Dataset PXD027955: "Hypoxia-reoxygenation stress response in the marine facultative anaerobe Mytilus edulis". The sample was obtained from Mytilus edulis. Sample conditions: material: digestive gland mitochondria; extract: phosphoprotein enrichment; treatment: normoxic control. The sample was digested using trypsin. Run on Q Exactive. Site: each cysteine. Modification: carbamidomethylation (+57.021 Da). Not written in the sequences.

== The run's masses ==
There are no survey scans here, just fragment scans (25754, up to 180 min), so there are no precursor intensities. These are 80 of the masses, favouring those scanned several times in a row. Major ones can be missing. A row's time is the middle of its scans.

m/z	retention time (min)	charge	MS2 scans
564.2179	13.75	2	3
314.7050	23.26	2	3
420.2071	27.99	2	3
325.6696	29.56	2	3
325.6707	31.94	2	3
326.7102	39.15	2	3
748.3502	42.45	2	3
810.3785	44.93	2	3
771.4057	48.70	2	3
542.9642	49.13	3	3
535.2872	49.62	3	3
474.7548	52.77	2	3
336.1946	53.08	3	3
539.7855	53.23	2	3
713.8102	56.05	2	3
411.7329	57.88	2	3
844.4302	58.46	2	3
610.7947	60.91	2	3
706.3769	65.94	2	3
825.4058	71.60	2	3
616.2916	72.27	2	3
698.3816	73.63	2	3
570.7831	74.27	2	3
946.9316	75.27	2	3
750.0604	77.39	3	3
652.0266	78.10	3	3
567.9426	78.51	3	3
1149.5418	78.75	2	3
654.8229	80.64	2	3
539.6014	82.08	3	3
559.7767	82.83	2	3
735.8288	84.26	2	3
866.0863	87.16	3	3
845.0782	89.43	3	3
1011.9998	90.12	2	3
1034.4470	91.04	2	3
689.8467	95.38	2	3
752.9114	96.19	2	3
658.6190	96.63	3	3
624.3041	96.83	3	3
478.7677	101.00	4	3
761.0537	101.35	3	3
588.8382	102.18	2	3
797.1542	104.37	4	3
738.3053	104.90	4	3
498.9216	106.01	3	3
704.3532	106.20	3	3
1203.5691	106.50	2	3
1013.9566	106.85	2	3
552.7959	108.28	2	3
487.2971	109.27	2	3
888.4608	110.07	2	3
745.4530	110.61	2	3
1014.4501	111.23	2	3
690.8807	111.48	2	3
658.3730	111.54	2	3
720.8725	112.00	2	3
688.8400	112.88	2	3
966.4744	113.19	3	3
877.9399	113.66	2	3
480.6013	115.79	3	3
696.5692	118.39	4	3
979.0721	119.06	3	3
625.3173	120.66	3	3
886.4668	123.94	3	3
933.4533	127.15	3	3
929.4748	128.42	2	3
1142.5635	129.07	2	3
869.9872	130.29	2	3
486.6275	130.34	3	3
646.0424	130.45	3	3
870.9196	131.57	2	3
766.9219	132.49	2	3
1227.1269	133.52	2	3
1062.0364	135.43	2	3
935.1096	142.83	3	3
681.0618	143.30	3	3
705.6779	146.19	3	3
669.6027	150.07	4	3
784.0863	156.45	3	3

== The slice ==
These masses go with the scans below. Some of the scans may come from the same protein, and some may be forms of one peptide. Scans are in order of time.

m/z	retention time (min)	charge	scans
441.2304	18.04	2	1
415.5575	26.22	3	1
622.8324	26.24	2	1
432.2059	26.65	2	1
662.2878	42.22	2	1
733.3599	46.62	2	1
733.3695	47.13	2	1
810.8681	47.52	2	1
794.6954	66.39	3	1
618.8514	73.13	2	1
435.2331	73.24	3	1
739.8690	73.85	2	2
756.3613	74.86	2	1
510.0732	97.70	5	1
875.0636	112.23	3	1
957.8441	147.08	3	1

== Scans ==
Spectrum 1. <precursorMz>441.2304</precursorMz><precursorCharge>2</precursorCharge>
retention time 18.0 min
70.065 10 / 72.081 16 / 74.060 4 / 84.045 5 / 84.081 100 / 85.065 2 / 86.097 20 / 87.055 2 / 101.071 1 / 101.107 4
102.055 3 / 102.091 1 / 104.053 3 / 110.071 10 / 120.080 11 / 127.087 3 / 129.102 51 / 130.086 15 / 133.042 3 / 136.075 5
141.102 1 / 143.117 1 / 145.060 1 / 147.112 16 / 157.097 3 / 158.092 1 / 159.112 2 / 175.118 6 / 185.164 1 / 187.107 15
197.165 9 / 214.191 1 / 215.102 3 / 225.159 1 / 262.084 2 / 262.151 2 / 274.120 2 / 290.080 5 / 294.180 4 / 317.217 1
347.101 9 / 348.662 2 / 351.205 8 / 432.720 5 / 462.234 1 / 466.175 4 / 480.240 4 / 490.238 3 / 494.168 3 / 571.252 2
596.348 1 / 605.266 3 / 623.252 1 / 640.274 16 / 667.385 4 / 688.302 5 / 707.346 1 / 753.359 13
Interpreted peaks: imm K-NH3 = 84.081; y(1)-H2O = 129.102; imm L/I = 86.097; y(5) = 640.274; y(1) = 147.112; y(1)-NH3 = 130.086; y(6) = 753.359; imm F = 120.080; internal CEG = 347.101; y(3) = 351.205; imm E-H2O = 84.045; p-NH3(2+) = 432.720; a(1) = 101.107; y(4) = 480.240; y(2) = 294.180; imm E = 102.055; imm C(cam) = 133.042; internal CEGF = 494.168; b(5)-NH3 = 571.252; y(5)-NH3 = 623.252; a(2) = 214.191; y(4)-H2O = 462.234; b(2)-NH3 = 225.159
Assignment: KICEGFK (prob. 99%)

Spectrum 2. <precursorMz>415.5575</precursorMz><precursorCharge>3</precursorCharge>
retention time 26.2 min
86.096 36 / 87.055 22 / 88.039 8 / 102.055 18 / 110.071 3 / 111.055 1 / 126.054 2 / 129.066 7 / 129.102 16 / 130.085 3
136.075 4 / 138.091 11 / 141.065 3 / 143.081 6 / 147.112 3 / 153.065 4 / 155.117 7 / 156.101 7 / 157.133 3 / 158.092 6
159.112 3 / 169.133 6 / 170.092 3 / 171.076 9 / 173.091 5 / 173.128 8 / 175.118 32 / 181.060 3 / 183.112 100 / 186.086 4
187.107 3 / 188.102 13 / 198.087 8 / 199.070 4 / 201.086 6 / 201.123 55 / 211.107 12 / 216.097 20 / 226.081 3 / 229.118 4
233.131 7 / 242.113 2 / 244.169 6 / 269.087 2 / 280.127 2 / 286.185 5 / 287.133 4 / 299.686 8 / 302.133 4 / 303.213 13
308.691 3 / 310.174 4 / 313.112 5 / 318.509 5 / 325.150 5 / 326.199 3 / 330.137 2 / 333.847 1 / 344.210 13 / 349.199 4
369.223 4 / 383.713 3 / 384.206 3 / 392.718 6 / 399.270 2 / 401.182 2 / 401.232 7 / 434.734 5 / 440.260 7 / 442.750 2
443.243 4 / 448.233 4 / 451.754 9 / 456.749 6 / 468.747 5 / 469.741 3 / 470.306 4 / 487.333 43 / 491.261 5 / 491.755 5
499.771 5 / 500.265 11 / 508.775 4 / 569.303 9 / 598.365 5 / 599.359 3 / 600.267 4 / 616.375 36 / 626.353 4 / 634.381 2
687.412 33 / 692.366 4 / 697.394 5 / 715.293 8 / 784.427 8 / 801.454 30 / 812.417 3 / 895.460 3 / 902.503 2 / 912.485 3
Interpreted peaks: a(2) = 201.123; y(4) = 487.333; imm L/I = 86.096; y(5) = 616.375; y(6) = 687.412; y(1) = 175.118; y(7) = 801.454; imm N = 87.055; internal NT = 216.097; a(1) = 102.055; y(2) = 303.213; internal NT-CO = 188.102; y(6)(2+) = 344.210; b(2)-H2O = 211.107; y(9)-NH3(2+) = 500.265; y(8)(2+) = 451.754; internal NT-H2O = 198.087; y(7)-NH3 = 784.427; y(5)-H2O(2+) = 299.686; y(7)(2+) = 401.232; internal AE = 201.086; y(4)(2+) = 244.169; y(7)-NH3(2+) = 392.718; y(1)-NH3 = 158.092; y(5)-H2O = 598.365; b(3)-H2O = 325.150; internal AE-CO = 173.091; y(2)-NH3 = 286.185; y(9)-H2O(2+) = 499.771; y(9)(2+) = 508.775; b(2) = 229.118; internal TNA = 287.133; y(8)-NH3(2+) = 443.243; y(4)-NH3 = 470.306; internal NA = 186.086; y(5)(2+) = 308.691; y(8) = 902.503; internal NTN = 330.137; y(8)-H2O(2+) = 442.750; y(3)-NH3 = 399.270
Assignment: EVNTNAEALKR (prob. 99%)

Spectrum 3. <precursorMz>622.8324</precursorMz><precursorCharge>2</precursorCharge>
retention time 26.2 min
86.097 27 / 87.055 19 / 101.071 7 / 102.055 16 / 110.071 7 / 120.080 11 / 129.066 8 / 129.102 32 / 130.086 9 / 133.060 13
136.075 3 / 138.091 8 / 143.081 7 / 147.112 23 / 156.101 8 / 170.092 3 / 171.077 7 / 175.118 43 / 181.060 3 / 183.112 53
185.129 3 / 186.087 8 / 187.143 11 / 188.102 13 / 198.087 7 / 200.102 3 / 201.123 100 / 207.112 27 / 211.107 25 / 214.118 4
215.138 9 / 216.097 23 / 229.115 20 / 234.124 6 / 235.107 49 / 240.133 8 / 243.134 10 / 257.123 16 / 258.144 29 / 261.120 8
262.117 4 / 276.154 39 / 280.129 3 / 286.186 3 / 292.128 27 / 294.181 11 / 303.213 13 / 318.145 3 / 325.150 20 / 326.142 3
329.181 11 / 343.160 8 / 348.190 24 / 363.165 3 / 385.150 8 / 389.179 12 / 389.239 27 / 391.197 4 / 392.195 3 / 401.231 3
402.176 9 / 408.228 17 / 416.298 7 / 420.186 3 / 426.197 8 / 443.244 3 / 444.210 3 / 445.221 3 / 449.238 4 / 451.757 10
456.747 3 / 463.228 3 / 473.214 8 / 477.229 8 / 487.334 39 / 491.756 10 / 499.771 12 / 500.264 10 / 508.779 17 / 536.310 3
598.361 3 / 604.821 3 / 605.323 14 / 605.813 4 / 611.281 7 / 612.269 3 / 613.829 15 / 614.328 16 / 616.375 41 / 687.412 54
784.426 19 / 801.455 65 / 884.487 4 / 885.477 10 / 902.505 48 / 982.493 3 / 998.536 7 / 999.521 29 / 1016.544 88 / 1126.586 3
The same neutral mass as scan 2, in a different charge state and at about the same time. Recurring here: that scan's y(4), y(5), y(6), y(7), y(7)(2+), y(8), y(8)(2+) and y(9)(2+).
Interpreted peaks: a(2) = 201.123; y(9) = 1016.544; y(7) = 801.455; y(6) = 687.412; y(8) = 902.505; y(1) = 175.118; y(5) = 616.375; y(4) = 487.334; y(9)-NH3 = 999.521; imm L/I = 86.097; b(2)-H2O = 211.107; internal NT = 216.097; b(3)-H2O = 325.150; b(2) = 229.115; y(7)-NH3 = 784.426; imm N = 87.055; y(9)(2+) = 508.779; a(1) = 102.055; p-H2O(2+)+i = 614.328; p-H2O(2+) = 613.829; internal NT-CO = 188.102; y(2) = 303.213; y(9)-H2O(2+) = 499.771; y(8)-NH3 = 885.477; y(8)(2+) = 451.757; y(9)-NH3(2+) = 500.264; b(4)-H2O = 426.197; internal NA = 186.087; b(3) = 343.160; b(6)-H2O = 611.281; y(9)-H2O = 998.536; y(3) = 416.298; internal NT-H2O = 198.087; y(8)-H2O = 884.487; internal VN = 214.118; y(7)(2+) = 401.231; y(8)-NH3(2+) = 443.244; b(4) = 444.210; y(5)-H2O = 598.361; internal AL = 185.129; y(2)-NH3 = 286.186
Assignment: EVNTNAEALKR (prob. 99%)

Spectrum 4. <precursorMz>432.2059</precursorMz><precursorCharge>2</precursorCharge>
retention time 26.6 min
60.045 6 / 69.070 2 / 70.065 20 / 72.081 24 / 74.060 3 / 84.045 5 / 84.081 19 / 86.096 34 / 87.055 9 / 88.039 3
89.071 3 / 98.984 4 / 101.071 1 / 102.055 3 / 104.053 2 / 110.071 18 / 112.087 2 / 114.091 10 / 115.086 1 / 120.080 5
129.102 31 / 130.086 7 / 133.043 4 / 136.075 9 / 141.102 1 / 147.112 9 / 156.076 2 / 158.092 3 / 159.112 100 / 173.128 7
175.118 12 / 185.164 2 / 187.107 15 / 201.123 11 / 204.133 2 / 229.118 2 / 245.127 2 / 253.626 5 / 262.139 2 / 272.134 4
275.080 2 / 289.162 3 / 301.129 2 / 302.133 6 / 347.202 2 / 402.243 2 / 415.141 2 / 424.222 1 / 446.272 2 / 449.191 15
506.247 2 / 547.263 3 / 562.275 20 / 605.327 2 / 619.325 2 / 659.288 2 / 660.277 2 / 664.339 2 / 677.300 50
Interpreted peaks: a(2) = 159.112; y(5) = 677.300; imm L/I = 86.096; imm V = 72.081; y(4) = 562.275; b(2) = 187.107; y(3) = 449.191; y(1) = 175.118; internal DI-CO = 201.123; imm N = 87.055; a(1) = 60.045; b(3) = 302.133; imm C(cam) = 133.043; y(2)-NH3 = 272.134; y(2) = 289.162; imm D = 88.039; y(1)-NH3 = 158.092; imm R-NH3 = 112.087; y(5)-NH3 = 660.277; internal DI = 229.118; y(5)-H2O = 659.288; internal CN = 275.080
Assignment: SVDICNR (prob. 99%)

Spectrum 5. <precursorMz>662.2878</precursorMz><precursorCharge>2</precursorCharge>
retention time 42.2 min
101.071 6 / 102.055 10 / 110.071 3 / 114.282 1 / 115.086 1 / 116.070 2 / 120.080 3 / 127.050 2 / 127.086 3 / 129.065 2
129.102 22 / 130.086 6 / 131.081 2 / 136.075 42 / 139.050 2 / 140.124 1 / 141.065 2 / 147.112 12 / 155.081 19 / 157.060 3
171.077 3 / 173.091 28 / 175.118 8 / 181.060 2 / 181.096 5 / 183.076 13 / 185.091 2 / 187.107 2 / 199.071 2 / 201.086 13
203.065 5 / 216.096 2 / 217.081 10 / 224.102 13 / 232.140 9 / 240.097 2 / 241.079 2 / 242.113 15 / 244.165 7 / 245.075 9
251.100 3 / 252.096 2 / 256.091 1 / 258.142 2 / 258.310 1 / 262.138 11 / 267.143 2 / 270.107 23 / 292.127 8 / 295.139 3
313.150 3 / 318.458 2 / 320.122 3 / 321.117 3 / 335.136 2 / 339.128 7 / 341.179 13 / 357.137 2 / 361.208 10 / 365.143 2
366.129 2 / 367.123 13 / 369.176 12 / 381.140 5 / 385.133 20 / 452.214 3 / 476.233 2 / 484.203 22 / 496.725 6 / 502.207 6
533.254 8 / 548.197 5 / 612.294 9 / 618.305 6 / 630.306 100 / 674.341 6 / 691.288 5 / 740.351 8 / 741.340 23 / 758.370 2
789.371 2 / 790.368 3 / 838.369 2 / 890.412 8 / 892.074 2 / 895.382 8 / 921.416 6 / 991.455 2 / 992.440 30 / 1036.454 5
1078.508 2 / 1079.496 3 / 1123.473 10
Interpreted peaks: y(6) = 630.306; imm Y = 136.075; a(2) = 173.091; b(3)-H2O = 270.107; y(7)-NH3 = 741.340; y(1)-H2O = 129.102; internal PGDVD = 484.203; b(4)-H2O = 385.133; internal PG = 155.081; b(2)-H2O = 183.076; b(2) = 201.086; y(1) = 147.112; internal PGDV = 369.176; y(2) = 262.138; y(3) = 361.208; a(1) = 102.055; y(6)-H2O = 612.294; y(5) = 533.254; y(7)-H2O = 740.351; internal YQ = 292.127; imm Q = 101.071; y(1)-NH3 = 130.086; y(9) = 1036.454; internal SD = 203.065; b(5)-H2O = 548.197; internal PG-CO = 127.086; y(8)-H2O(2+) = 452.214; y(7) = 758.370; y(4) = 476.233; internal SDY = 366.129
Assignment: EASDYQPGDVDK (prob. 99%)

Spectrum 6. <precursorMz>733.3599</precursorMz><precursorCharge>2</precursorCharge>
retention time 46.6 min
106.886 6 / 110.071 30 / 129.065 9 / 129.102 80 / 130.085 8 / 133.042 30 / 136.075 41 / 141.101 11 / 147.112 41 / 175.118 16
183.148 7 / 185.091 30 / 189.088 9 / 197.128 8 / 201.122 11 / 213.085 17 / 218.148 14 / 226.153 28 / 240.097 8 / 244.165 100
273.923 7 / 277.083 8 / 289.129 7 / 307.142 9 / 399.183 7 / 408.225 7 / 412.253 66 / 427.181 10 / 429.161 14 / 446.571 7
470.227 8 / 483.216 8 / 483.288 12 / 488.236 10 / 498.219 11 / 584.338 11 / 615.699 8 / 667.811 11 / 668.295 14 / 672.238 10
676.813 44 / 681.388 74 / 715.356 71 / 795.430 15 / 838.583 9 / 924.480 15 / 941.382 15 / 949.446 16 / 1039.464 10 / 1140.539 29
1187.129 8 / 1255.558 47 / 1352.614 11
Interpreted peaks: y(2) = 244.165; y(1)-H2O = 129.102; y(7) = 681.388; y(4) = 412.253; y(12) = 1255.558; y(13)(2+) = 676.813; y(1) = 147.112; internal PD-CO = 185.091; y(11) = 1140.539; y(2)-H2O = 226.153; internal PD = 213.085; y(8) = 795.430; y(9) = 924.480; internal PDTD = 429.161; y(13)-NH3(2+) = 668.295; y(5) = 483.288; y(13)-H2O(2+) = 667.811; y(13) = 1352.614; y(6) = 584.338; internal PDTDEN = 672.238; y(1)-NH3 = 130.085; a(2) = 183.148
Assignment: IPDTDENPTAPAPK (prob. 99%)

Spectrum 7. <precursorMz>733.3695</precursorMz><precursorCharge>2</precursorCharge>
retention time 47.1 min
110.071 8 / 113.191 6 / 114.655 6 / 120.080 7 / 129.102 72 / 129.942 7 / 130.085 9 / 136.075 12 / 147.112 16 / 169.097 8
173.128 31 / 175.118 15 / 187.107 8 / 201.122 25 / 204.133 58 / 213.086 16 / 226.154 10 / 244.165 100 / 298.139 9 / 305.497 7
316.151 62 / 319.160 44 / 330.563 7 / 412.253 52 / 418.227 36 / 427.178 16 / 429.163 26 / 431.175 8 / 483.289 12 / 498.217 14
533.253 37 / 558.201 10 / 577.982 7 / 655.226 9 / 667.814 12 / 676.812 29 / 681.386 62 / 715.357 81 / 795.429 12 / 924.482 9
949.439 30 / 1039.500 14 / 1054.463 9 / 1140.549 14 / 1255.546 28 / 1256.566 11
Same precursor as scan 6. Shared peaks include that scan's y(2), y(4), y(5), y(7), y(8), y(9), y(11) and y(13)(2+).
Interpreted peaks: y(2) = 244.165; y(1)-H2O = 129.102; y(7) = 681.386; y(4) = 412.253; y(13)(2+) = 676.812; internal PDTD = 429.163; y(1) = 147.112; y(10) = 1039.500; y(11) = 1140.549; y(8) = 795.429; y(5) = 483.289; y(13)-H2O(2+) = 667.814; internal PDTDE = 558.201; y(2)-H2O = 226.154; y(9) = 924.482; b(10) = 1054.463; y(1)-NH3 = 130.085
Assignment: IPDTDENPTAPAPK (prob. 90%)

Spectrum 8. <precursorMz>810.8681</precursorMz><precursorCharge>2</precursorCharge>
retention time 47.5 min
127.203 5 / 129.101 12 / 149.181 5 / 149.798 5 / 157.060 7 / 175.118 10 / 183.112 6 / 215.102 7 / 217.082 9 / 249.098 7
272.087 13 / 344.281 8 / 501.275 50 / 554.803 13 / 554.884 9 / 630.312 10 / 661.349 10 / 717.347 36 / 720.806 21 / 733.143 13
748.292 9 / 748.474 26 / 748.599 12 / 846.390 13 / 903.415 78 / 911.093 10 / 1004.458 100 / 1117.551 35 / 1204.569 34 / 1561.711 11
Interpreted peaks: b(4) = 501.275; b(7) = 846.390; b(5) = 630.312; y(1) = 175.118
Assignment: KKDEEESPNCQTR (prob. 80%); something unlisted (prob. 20%)

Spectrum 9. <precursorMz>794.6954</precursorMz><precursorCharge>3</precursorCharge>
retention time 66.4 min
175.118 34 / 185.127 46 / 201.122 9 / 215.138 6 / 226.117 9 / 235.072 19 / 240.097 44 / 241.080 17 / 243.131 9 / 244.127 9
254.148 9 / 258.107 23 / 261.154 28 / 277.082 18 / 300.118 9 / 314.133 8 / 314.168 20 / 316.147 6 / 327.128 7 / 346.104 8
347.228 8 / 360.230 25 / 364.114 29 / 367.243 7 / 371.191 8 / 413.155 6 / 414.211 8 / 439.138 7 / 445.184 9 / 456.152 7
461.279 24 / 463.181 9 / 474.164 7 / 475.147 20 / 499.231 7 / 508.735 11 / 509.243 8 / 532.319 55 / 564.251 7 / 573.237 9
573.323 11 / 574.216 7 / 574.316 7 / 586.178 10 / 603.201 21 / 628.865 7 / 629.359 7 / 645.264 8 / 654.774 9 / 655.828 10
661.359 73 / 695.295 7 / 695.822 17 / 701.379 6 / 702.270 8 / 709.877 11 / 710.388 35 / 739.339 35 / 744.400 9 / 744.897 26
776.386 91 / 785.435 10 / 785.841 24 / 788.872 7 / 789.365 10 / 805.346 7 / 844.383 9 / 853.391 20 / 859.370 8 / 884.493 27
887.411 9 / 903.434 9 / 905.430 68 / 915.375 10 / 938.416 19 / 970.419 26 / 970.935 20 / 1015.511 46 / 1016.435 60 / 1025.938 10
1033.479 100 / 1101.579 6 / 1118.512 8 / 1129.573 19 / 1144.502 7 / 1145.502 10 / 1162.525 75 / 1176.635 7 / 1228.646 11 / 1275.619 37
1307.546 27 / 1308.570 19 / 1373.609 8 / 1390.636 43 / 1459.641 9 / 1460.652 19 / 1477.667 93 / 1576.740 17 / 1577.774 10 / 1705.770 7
Interpreted peaks: no assignments
Assignment: unknown

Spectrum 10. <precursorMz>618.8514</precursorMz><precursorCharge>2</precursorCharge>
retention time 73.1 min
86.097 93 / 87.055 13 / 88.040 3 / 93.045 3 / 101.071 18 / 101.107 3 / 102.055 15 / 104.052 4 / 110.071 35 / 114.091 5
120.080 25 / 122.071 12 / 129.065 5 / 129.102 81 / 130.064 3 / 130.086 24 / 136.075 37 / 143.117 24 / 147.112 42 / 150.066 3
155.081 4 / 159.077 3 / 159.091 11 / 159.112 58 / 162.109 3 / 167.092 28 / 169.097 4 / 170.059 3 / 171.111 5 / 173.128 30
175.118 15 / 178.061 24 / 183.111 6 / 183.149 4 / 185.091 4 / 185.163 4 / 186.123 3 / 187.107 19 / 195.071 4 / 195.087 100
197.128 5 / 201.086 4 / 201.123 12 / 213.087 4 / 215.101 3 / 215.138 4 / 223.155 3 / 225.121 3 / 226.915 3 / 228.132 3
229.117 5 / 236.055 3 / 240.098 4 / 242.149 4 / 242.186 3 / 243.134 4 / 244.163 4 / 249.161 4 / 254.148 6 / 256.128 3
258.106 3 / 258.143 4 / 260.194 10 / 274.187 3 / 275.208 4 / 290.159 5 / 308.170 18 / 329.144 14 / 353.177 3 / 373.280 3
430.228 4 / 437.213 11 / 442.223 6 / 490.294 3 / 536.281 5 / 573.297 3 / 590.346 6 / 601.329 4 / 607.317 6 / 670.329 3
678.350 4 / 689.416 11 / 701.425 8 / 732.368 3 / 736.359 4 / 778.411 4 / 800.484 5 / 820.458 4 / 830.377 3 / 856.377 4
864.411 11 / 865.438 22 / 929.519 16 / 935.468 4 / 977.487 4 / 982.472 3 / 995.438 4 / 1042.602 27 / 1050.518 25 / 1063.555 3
Interpreted peaks: b(2) = 195.087; imm L/I = 86.097; y(1)-H2O = 129.102; y(1) = 147.112; imm H = 110.071; a(2) = 167.092; y(9) = 1042.602; y(1)-NH3 = 130.086; internal VA-CO = 143.117; b(3) = 308.170; imm Q = 101.071; y(8) = 929.519; imm E = 102.055; internal AEQ = 329.144; internal EV-CO = 201.123; b(4) = 437.213; b(8) = 864.411; y(2) = 260.194; y(6) = 701.425; b(6) = 607.317; internal VA = 171.111; b(5) = 536.281; b(3)-H2O = 290.159; y(7) = 800.484; internal EV = 229.117; b(7) = 736.359; internal AE = 201.086; internal LE-CO = 215.138; internal QL = 242.149; internal EQ-H2O = 240.098; internal LE = 243.134; internal LE-H2O = 225.121; imm K = 101.107; internal EQ = 258.106; y(2)-H2O = 242.186; y(3) = 373.280
Assignment: GHLEVAEQLLK (prob. 99%)

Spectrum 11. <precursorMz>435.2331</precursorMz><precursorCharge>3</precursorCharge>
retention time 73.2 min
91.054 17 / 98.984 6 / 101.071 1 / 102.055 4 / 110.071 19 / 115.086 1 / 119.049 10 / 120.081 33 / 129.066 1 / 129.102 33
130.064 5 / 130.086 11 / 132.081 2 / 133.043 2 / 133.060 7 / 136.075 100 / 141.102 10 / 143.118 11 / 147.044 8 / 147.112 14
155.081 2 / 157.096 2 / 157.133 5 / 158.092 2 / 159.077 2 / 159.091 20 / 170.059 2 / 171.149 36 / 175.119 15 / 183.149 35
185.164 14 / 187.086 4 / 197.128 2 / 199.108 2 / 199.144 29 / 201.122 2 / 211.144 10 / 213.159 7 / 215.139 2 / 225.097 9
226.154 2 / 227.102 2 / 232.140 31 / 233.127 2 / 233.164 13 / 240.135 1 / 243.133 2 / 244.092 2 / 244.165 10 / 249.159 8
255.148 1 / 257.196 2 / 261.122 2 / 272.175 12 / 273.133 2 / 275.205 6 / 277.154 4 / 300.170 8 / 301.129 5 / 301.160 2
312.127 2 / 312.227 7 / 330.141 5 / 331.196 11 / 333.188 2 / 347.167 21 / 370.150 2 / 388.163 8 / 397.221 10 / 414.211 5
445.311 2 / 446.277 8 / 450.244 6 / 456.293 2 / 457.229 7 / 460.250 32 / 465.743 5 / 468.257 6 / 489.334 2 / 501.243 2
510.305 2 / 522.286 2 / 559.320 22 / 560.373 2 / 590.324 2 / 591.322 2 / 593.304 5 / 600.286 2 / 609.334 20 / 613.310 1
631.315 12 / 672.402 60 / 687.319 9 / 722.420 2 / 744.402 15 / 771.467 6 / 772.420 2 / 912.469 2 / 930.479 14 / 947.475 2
Interpreted peaks: imm Y = 136.075; y(1)-H2O = 129.102; imm W = 159.091; imm H = 110.071; y(6) = 744.402; y(7) = 930.479; y(1) = 147.112; y(5) = 631.315; y(1)-NH3 = 130.086; y(3) = 331.196; internal PIW = 397.221; y(2) = 244.165; internal YHS = 388.163; y(7)-NH3(2+) = 457.229; y(4) = 468.257; y(4)-H2O = 450.244; y(7)(2+) = 465.743; internal IYH = 414.211; y(2)-H2O = 226.154; a(2) = 233.127; internal IYHS = 501.243; internal YHS-H2O = 370.150; y(7)-H2O = 912.469; y(8)(2+) = 522.286; b(2) = 261.122; y(3)-H2O(2+) = 157.096; internal PIWI = 510.305; y(5)-H2O = 613.310
Assignment: YPIWIYHSPK (prob. 99%)

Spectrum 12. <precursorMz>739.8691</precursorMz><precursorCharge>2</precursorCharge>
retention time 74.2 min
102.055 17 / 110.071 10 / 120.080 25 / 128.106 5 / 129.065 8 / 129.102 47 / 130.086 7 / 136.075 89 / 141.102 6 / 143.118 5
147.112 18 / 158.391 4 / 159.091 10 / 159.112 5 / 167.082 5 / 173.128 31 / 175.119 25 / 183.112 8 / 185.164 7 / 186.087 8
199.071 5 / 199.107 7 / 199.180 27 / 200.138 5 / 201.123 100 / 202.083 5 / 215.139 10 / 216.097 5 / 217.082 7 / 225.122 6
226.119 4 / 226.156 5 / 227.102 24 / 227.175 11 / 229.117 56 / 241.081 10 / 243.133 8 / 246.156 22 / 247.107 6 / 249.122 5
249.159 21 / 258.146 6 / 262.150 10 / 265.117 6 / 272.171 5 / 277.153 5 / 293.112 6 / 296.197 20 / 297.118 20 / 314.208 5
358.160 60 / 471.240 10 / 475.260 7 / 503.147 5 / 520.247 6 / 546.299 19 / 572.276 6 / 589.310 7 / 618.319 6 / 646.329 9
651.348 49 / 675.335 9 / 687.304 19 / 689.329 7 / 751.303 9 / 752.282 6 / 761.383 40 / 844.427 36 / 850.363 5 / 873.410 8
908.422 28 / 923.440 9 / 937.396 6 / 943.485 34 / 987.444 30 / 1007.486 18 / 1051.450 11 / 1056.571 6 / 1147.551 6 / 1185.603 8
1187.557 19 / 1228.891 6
Interpreted peaks: no assignments
Assignment: no peptide assigned

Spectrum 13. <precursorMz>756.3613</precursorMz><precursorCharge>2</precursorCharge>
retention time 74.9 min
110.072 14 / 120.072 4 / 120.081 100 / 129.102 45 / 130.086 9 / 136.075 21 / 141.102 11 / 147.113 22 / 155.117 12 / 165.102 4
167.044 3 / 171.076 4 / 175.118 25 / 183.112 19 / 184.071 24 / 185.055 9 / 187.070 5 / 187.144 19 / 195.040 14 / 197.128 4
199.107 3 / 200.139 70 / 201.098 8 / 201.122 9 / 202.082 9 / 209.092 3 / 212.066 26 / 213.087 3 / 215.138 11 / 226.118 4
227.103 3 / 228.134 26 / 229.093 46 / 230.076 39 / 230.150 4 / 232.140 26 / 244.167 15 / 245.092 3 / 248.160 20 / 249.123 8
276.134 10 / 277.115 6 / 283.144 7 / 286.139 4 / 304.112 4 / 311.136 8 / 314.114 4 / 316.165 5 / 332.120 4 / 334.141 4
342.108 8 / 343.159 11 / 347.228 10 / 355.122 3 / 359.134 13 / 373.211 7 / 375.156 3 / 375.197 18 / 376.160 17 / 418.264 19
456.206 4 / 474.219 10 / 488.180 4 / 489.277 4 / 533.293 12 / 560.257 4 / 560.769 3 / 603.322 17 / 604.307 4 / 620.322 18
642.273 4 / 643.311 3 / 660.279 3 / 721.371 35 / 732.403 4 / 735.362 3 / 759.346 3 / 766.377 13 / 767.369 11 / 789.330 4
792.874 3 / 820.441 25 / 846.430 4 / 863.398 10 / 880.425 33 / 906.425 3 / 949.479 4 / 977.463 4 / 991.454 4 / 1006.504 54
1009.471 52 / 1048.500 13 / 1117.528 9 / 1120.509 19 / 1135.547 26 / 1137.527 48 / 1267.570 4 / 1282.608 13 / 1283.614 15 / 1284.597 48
Interpreted peaks: imm F = 120.081; a(2) = 200.139; y(8) = 1009.471; y(10) = 1284.597; y(9) = 1137.527; y(7) = 880.425; b(2) = 228.134; y(1) = 175.118; imm Y = 136.075; y(9)-NH3 = 1120.509; b(3) = 375.197; y(5) = 603.322; y(6) = 766.377; y(7)-NH3 = 863.398; y(8)-H2O = 991.454; y(4) = 489.277; y(9)-H2O(2+) = 560.257; y(10)-NH3 = 1267.570
Assignment: NLFQENYNNSIR (prob. 99%)

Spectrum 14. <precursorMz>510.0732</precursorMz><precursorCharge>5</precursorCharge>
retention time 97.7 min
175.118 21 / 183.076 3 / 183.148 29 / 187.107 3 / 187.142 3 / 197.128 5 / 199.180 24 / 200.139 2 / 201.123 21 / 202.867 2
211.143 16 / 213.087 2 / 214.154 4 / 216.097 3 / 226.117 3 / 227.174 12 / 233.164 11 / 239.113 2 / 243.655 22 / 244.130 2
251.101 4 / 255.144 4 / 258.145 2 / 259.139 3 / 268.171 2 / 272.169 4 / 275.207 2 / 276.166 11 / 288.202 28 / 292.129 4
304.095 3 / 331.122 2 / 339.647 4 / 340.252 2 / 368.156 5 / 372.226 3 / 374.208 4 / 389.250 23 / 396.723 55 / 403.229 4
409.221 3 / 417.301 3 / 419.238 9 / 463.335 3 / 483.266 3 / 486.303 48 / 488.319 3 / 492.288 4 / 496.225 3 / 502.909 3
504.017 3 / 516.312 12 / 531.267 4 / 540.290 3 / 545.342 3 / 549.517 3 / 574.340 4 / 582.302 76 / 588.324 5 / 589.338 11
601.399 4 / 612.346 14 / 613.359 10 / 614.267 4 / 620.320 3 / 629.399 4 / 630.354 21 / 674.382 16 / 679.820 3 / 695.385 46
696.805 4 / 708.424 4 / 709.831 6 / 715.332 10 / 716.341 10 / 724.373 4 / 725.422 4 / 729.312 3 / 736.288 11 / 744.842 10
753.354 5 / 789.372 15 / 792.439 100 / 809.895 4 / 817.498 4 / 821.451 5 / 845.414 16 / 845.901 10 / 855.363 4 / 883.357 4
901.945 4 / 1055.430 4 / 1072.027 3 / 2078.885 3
Interpreted peaks: y(4) = 486.303; y(3) = 389.250; y(4)(2+) = 243.655; y(6) = 630.354; y(1) = 175.118; b(15)(2+) = 845.414; y(6)-H2O = 612.346; a(2) = 233.164; y(2) = 276.166; b(13)-NH3(2+) = 744.842; b(12)(2+) = 709.831; b(13)(2+) = 753.354; b(9) = 1055.430; b(16)(2+) = 901.945; b(14)(2+) = 809.895; y(7)-H2O = 725.422; internal HSLA = 409.221; y(7)(2+) = 372.226; y(2)-NH3 = 259.139; internal LGS = 258.145
Assignment: IFDSGNHM[+15.9949]HLIHSLALLGSPLTR selected as M+1 (prob. 95%)

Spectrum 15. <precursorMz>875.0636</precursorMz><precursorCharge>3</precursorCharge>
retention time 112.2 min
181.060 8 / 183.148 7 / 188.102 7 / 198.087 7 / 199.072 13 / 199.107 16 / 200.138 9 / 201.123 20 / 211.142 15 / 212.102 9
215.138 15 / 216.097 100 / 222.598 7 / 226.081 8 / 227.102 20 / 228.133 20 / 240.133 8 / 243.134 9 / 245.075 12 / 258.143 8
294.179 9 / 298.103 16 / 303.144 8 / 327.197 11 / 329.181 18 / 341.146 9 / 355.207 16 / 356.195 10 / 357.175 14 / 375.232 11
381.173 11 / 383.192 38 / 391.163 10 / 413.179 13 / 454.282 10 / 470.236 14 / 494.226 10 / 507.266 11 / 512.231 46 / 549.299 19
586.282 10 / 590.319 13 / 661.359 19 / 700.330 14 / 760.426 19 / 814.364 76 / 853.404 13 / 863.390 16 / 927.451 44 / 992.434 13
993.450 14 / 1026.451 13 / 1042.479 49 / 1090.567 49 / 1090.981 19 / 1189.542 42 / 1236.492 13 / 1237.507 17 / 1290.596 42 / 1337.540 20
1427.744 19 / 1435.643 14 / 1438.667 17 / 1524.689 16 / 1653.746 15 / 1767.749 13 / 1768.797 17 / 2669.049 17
Interpreted peaks: b(2) = 216.097; y(7) = 814.364; y(9) = 1042.479; y(8) = 927.451; y(10) = 1189.542; y(11) = 1290.596; y(2)-NH3 = 201.123; b(3) = 329.181; y(13) = 1524.689; y(3) = 355.207; y(14) = 1653.746; y(4) = 470.236; b(2)-NH3 = 199.072; internal PEW = 413.179; internal NPE = 341.146; y(2)-H2O = 200.138; a(2) = 188.102; b(2)-H2O = 198.087
Assignment: TNLNPEWNESFTFDLSQEDHAK selected as M+1 (prob. 90%); TNLNPEWN[+0.9840]ESFTFDLSQEDHAK (prob. 5%)
The extra dalton could be deamidation or an isotope peak.

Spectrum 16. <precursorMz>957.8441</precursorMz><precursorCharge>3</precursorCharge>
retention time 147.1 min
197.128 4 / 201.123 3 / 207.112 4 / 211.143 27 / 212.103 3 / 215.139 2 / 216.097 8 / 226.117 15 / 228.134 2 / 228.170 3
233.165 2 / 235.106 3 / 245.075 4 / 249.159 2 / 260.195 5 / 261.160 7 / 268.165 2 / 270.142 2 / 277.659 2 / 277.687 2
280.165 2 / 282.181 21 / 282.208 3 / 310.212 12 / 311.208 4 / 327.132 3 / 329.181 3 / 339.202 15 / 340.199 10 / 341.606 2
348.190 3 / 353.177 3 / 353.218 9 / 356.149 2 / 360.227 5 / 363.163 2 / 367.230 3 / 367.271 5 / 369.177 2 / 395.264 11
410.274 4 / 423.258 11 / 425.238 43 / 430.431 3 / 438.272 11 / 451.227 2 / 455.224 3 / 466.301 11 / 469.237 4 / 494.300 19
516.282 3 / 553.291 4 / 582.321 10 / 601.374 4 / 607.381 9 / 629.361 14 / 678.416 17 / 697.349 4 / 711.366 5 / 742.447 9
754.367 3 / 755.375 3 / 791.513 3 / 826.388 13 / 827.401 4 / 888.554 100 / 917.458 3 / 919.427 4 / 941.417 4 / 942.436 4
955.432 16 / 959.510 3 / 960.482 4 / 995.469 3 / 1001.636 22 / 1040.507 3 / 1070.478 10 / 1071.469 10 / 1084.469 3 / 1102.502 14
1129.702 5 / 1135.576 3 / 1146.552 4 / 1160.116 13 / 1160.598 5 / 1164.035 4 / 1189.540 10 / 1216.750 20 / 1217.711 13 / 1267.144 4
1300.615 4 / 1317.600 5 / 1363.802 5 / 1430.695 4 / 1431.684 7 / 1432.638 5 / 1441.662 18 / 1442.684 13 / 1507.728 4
Interpreted peaks: y(8) = 888.554; internal PLVD = 425.238; y(9) = 1001.636; internal APL = 282.181; y(11) = 1216.750; y(4) = 494.300; y(6) = 678.416; b(4) = 339.202; b(3) = 226.117; internal PLAIAY = 629.361; internal PLV = 310.212; internal PLAIA = 466.301; y(3) = 423.258; internal LPLA = 395.264; b(5) = 438.272; internal PGGKEI = 582.321; internal PGGK = 340.199; y(5) = 607.381; y(2) = 260.195; y(12) = 1363.802; y(10) = 1129.702; internal PGGKE = 469.237; b(6) = 553.291; a(4) = 311.208; b(15) = 1507.728; a(5) = 410.274; b(20)(2+) = 1040.507; internal IAY = 348.190; b(15)(2+) = 754.367; internal PGG = 212.103; y(7) = 791.513; internal DPGG = 327.132; internal SQL = 329.181; internal VDPG = 369.177; internal FSQ = 363.163
Assignment: GAPLVDPGGKEIEDEFSQLPLAIAYLK selected as M+1 (prob. 75%); GAPLVDPGGKEIEDEFSQ[+0.9840]LPLAIAYLK (prob. 20%)
The extra dalton could be deamidation or an isotope peak.

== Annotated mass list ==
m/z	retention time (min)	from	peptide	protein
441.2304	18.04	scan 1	KICEGFK	V-type proton ATPase subunit a (A0A8S3TBN6)
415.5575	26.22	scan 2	EVNTNAEALKR	V-type proton ATPase subunit a (A0A8S3TBN6)
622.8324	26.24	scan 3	EVNTNAEALKR	V-type proton ATPase subunit a (A0A8S3TBN6)
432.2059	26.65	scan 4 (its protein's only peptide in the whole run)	SVDICNR	GRIN (A0A8S3TM85) (rests on one peptide)
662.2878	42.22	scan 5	EASDYQPGDVDK	F-actin-capping protein subunit alpha (A0A8S3VLQ5)
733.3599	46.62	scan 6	IPDTDENPTAPAPK	V-type proton ATPase subunit a (A0A8S3TBN6)
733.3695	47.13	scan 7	IPDTDENPTAPAPK	V-type proton ATPase subunit a (A0A8S3TBN6)
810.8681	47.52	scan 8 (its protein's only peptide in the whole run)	KKDEEESPNCQTR (uncertain)	TTF-type domain-containing protein (A0A8S3VAE6), if the peptide is right (rests on one peptide)
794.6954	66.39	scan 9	unassigned	-
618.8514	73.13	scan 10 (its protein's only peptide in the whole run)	GHLEVAEQLLK	Ankyrin repeat domain-containing protein 29 (A0A8S3UN14) (rests on one peptide)
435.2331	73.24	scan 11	YPIWIYHSPK	FAD dependent oxidoreductase domain-containing protein (A0A8S3QAD1)
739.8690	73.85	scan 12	unassigned	-
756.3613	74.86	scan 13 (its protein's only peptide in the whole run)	NLFQENYNNSIR	E1 ubiquitin-activating enzyme (A0A8S3U3H1) (rests on one peptide)
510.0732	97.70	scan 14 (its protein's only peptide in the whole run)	IFDSGNHM[+15.9949]HLIHSLALLGSPLTR selected as M+1	Transmembrane protein 256 homolog (A0A8S3V4L4) (rests on one peptide)
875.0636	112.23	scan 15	TNLNPEWNESFTFDLSQEDHAK selected as M+1	protein kinase C (A0A8S3U3G8)
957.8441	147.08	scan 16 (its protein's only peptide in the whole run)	GAPLVDPGGKEIEDEFSQLPLAIAYLK selected as M+1 (uncertain)	Mitochondrial import inner membrane translocase subunit TIM50 (A0A8S3V7C5) (rests on one peptide)

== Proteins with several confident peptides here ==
- Scans 1, 2, 3, 6 and 7: 3 peptides of V-type proton ATPase subunit a (MEDL_43983, A0A8S3TBN6). These scans cover residues 80-93, 111-121 and 236-242 of its 715 residues.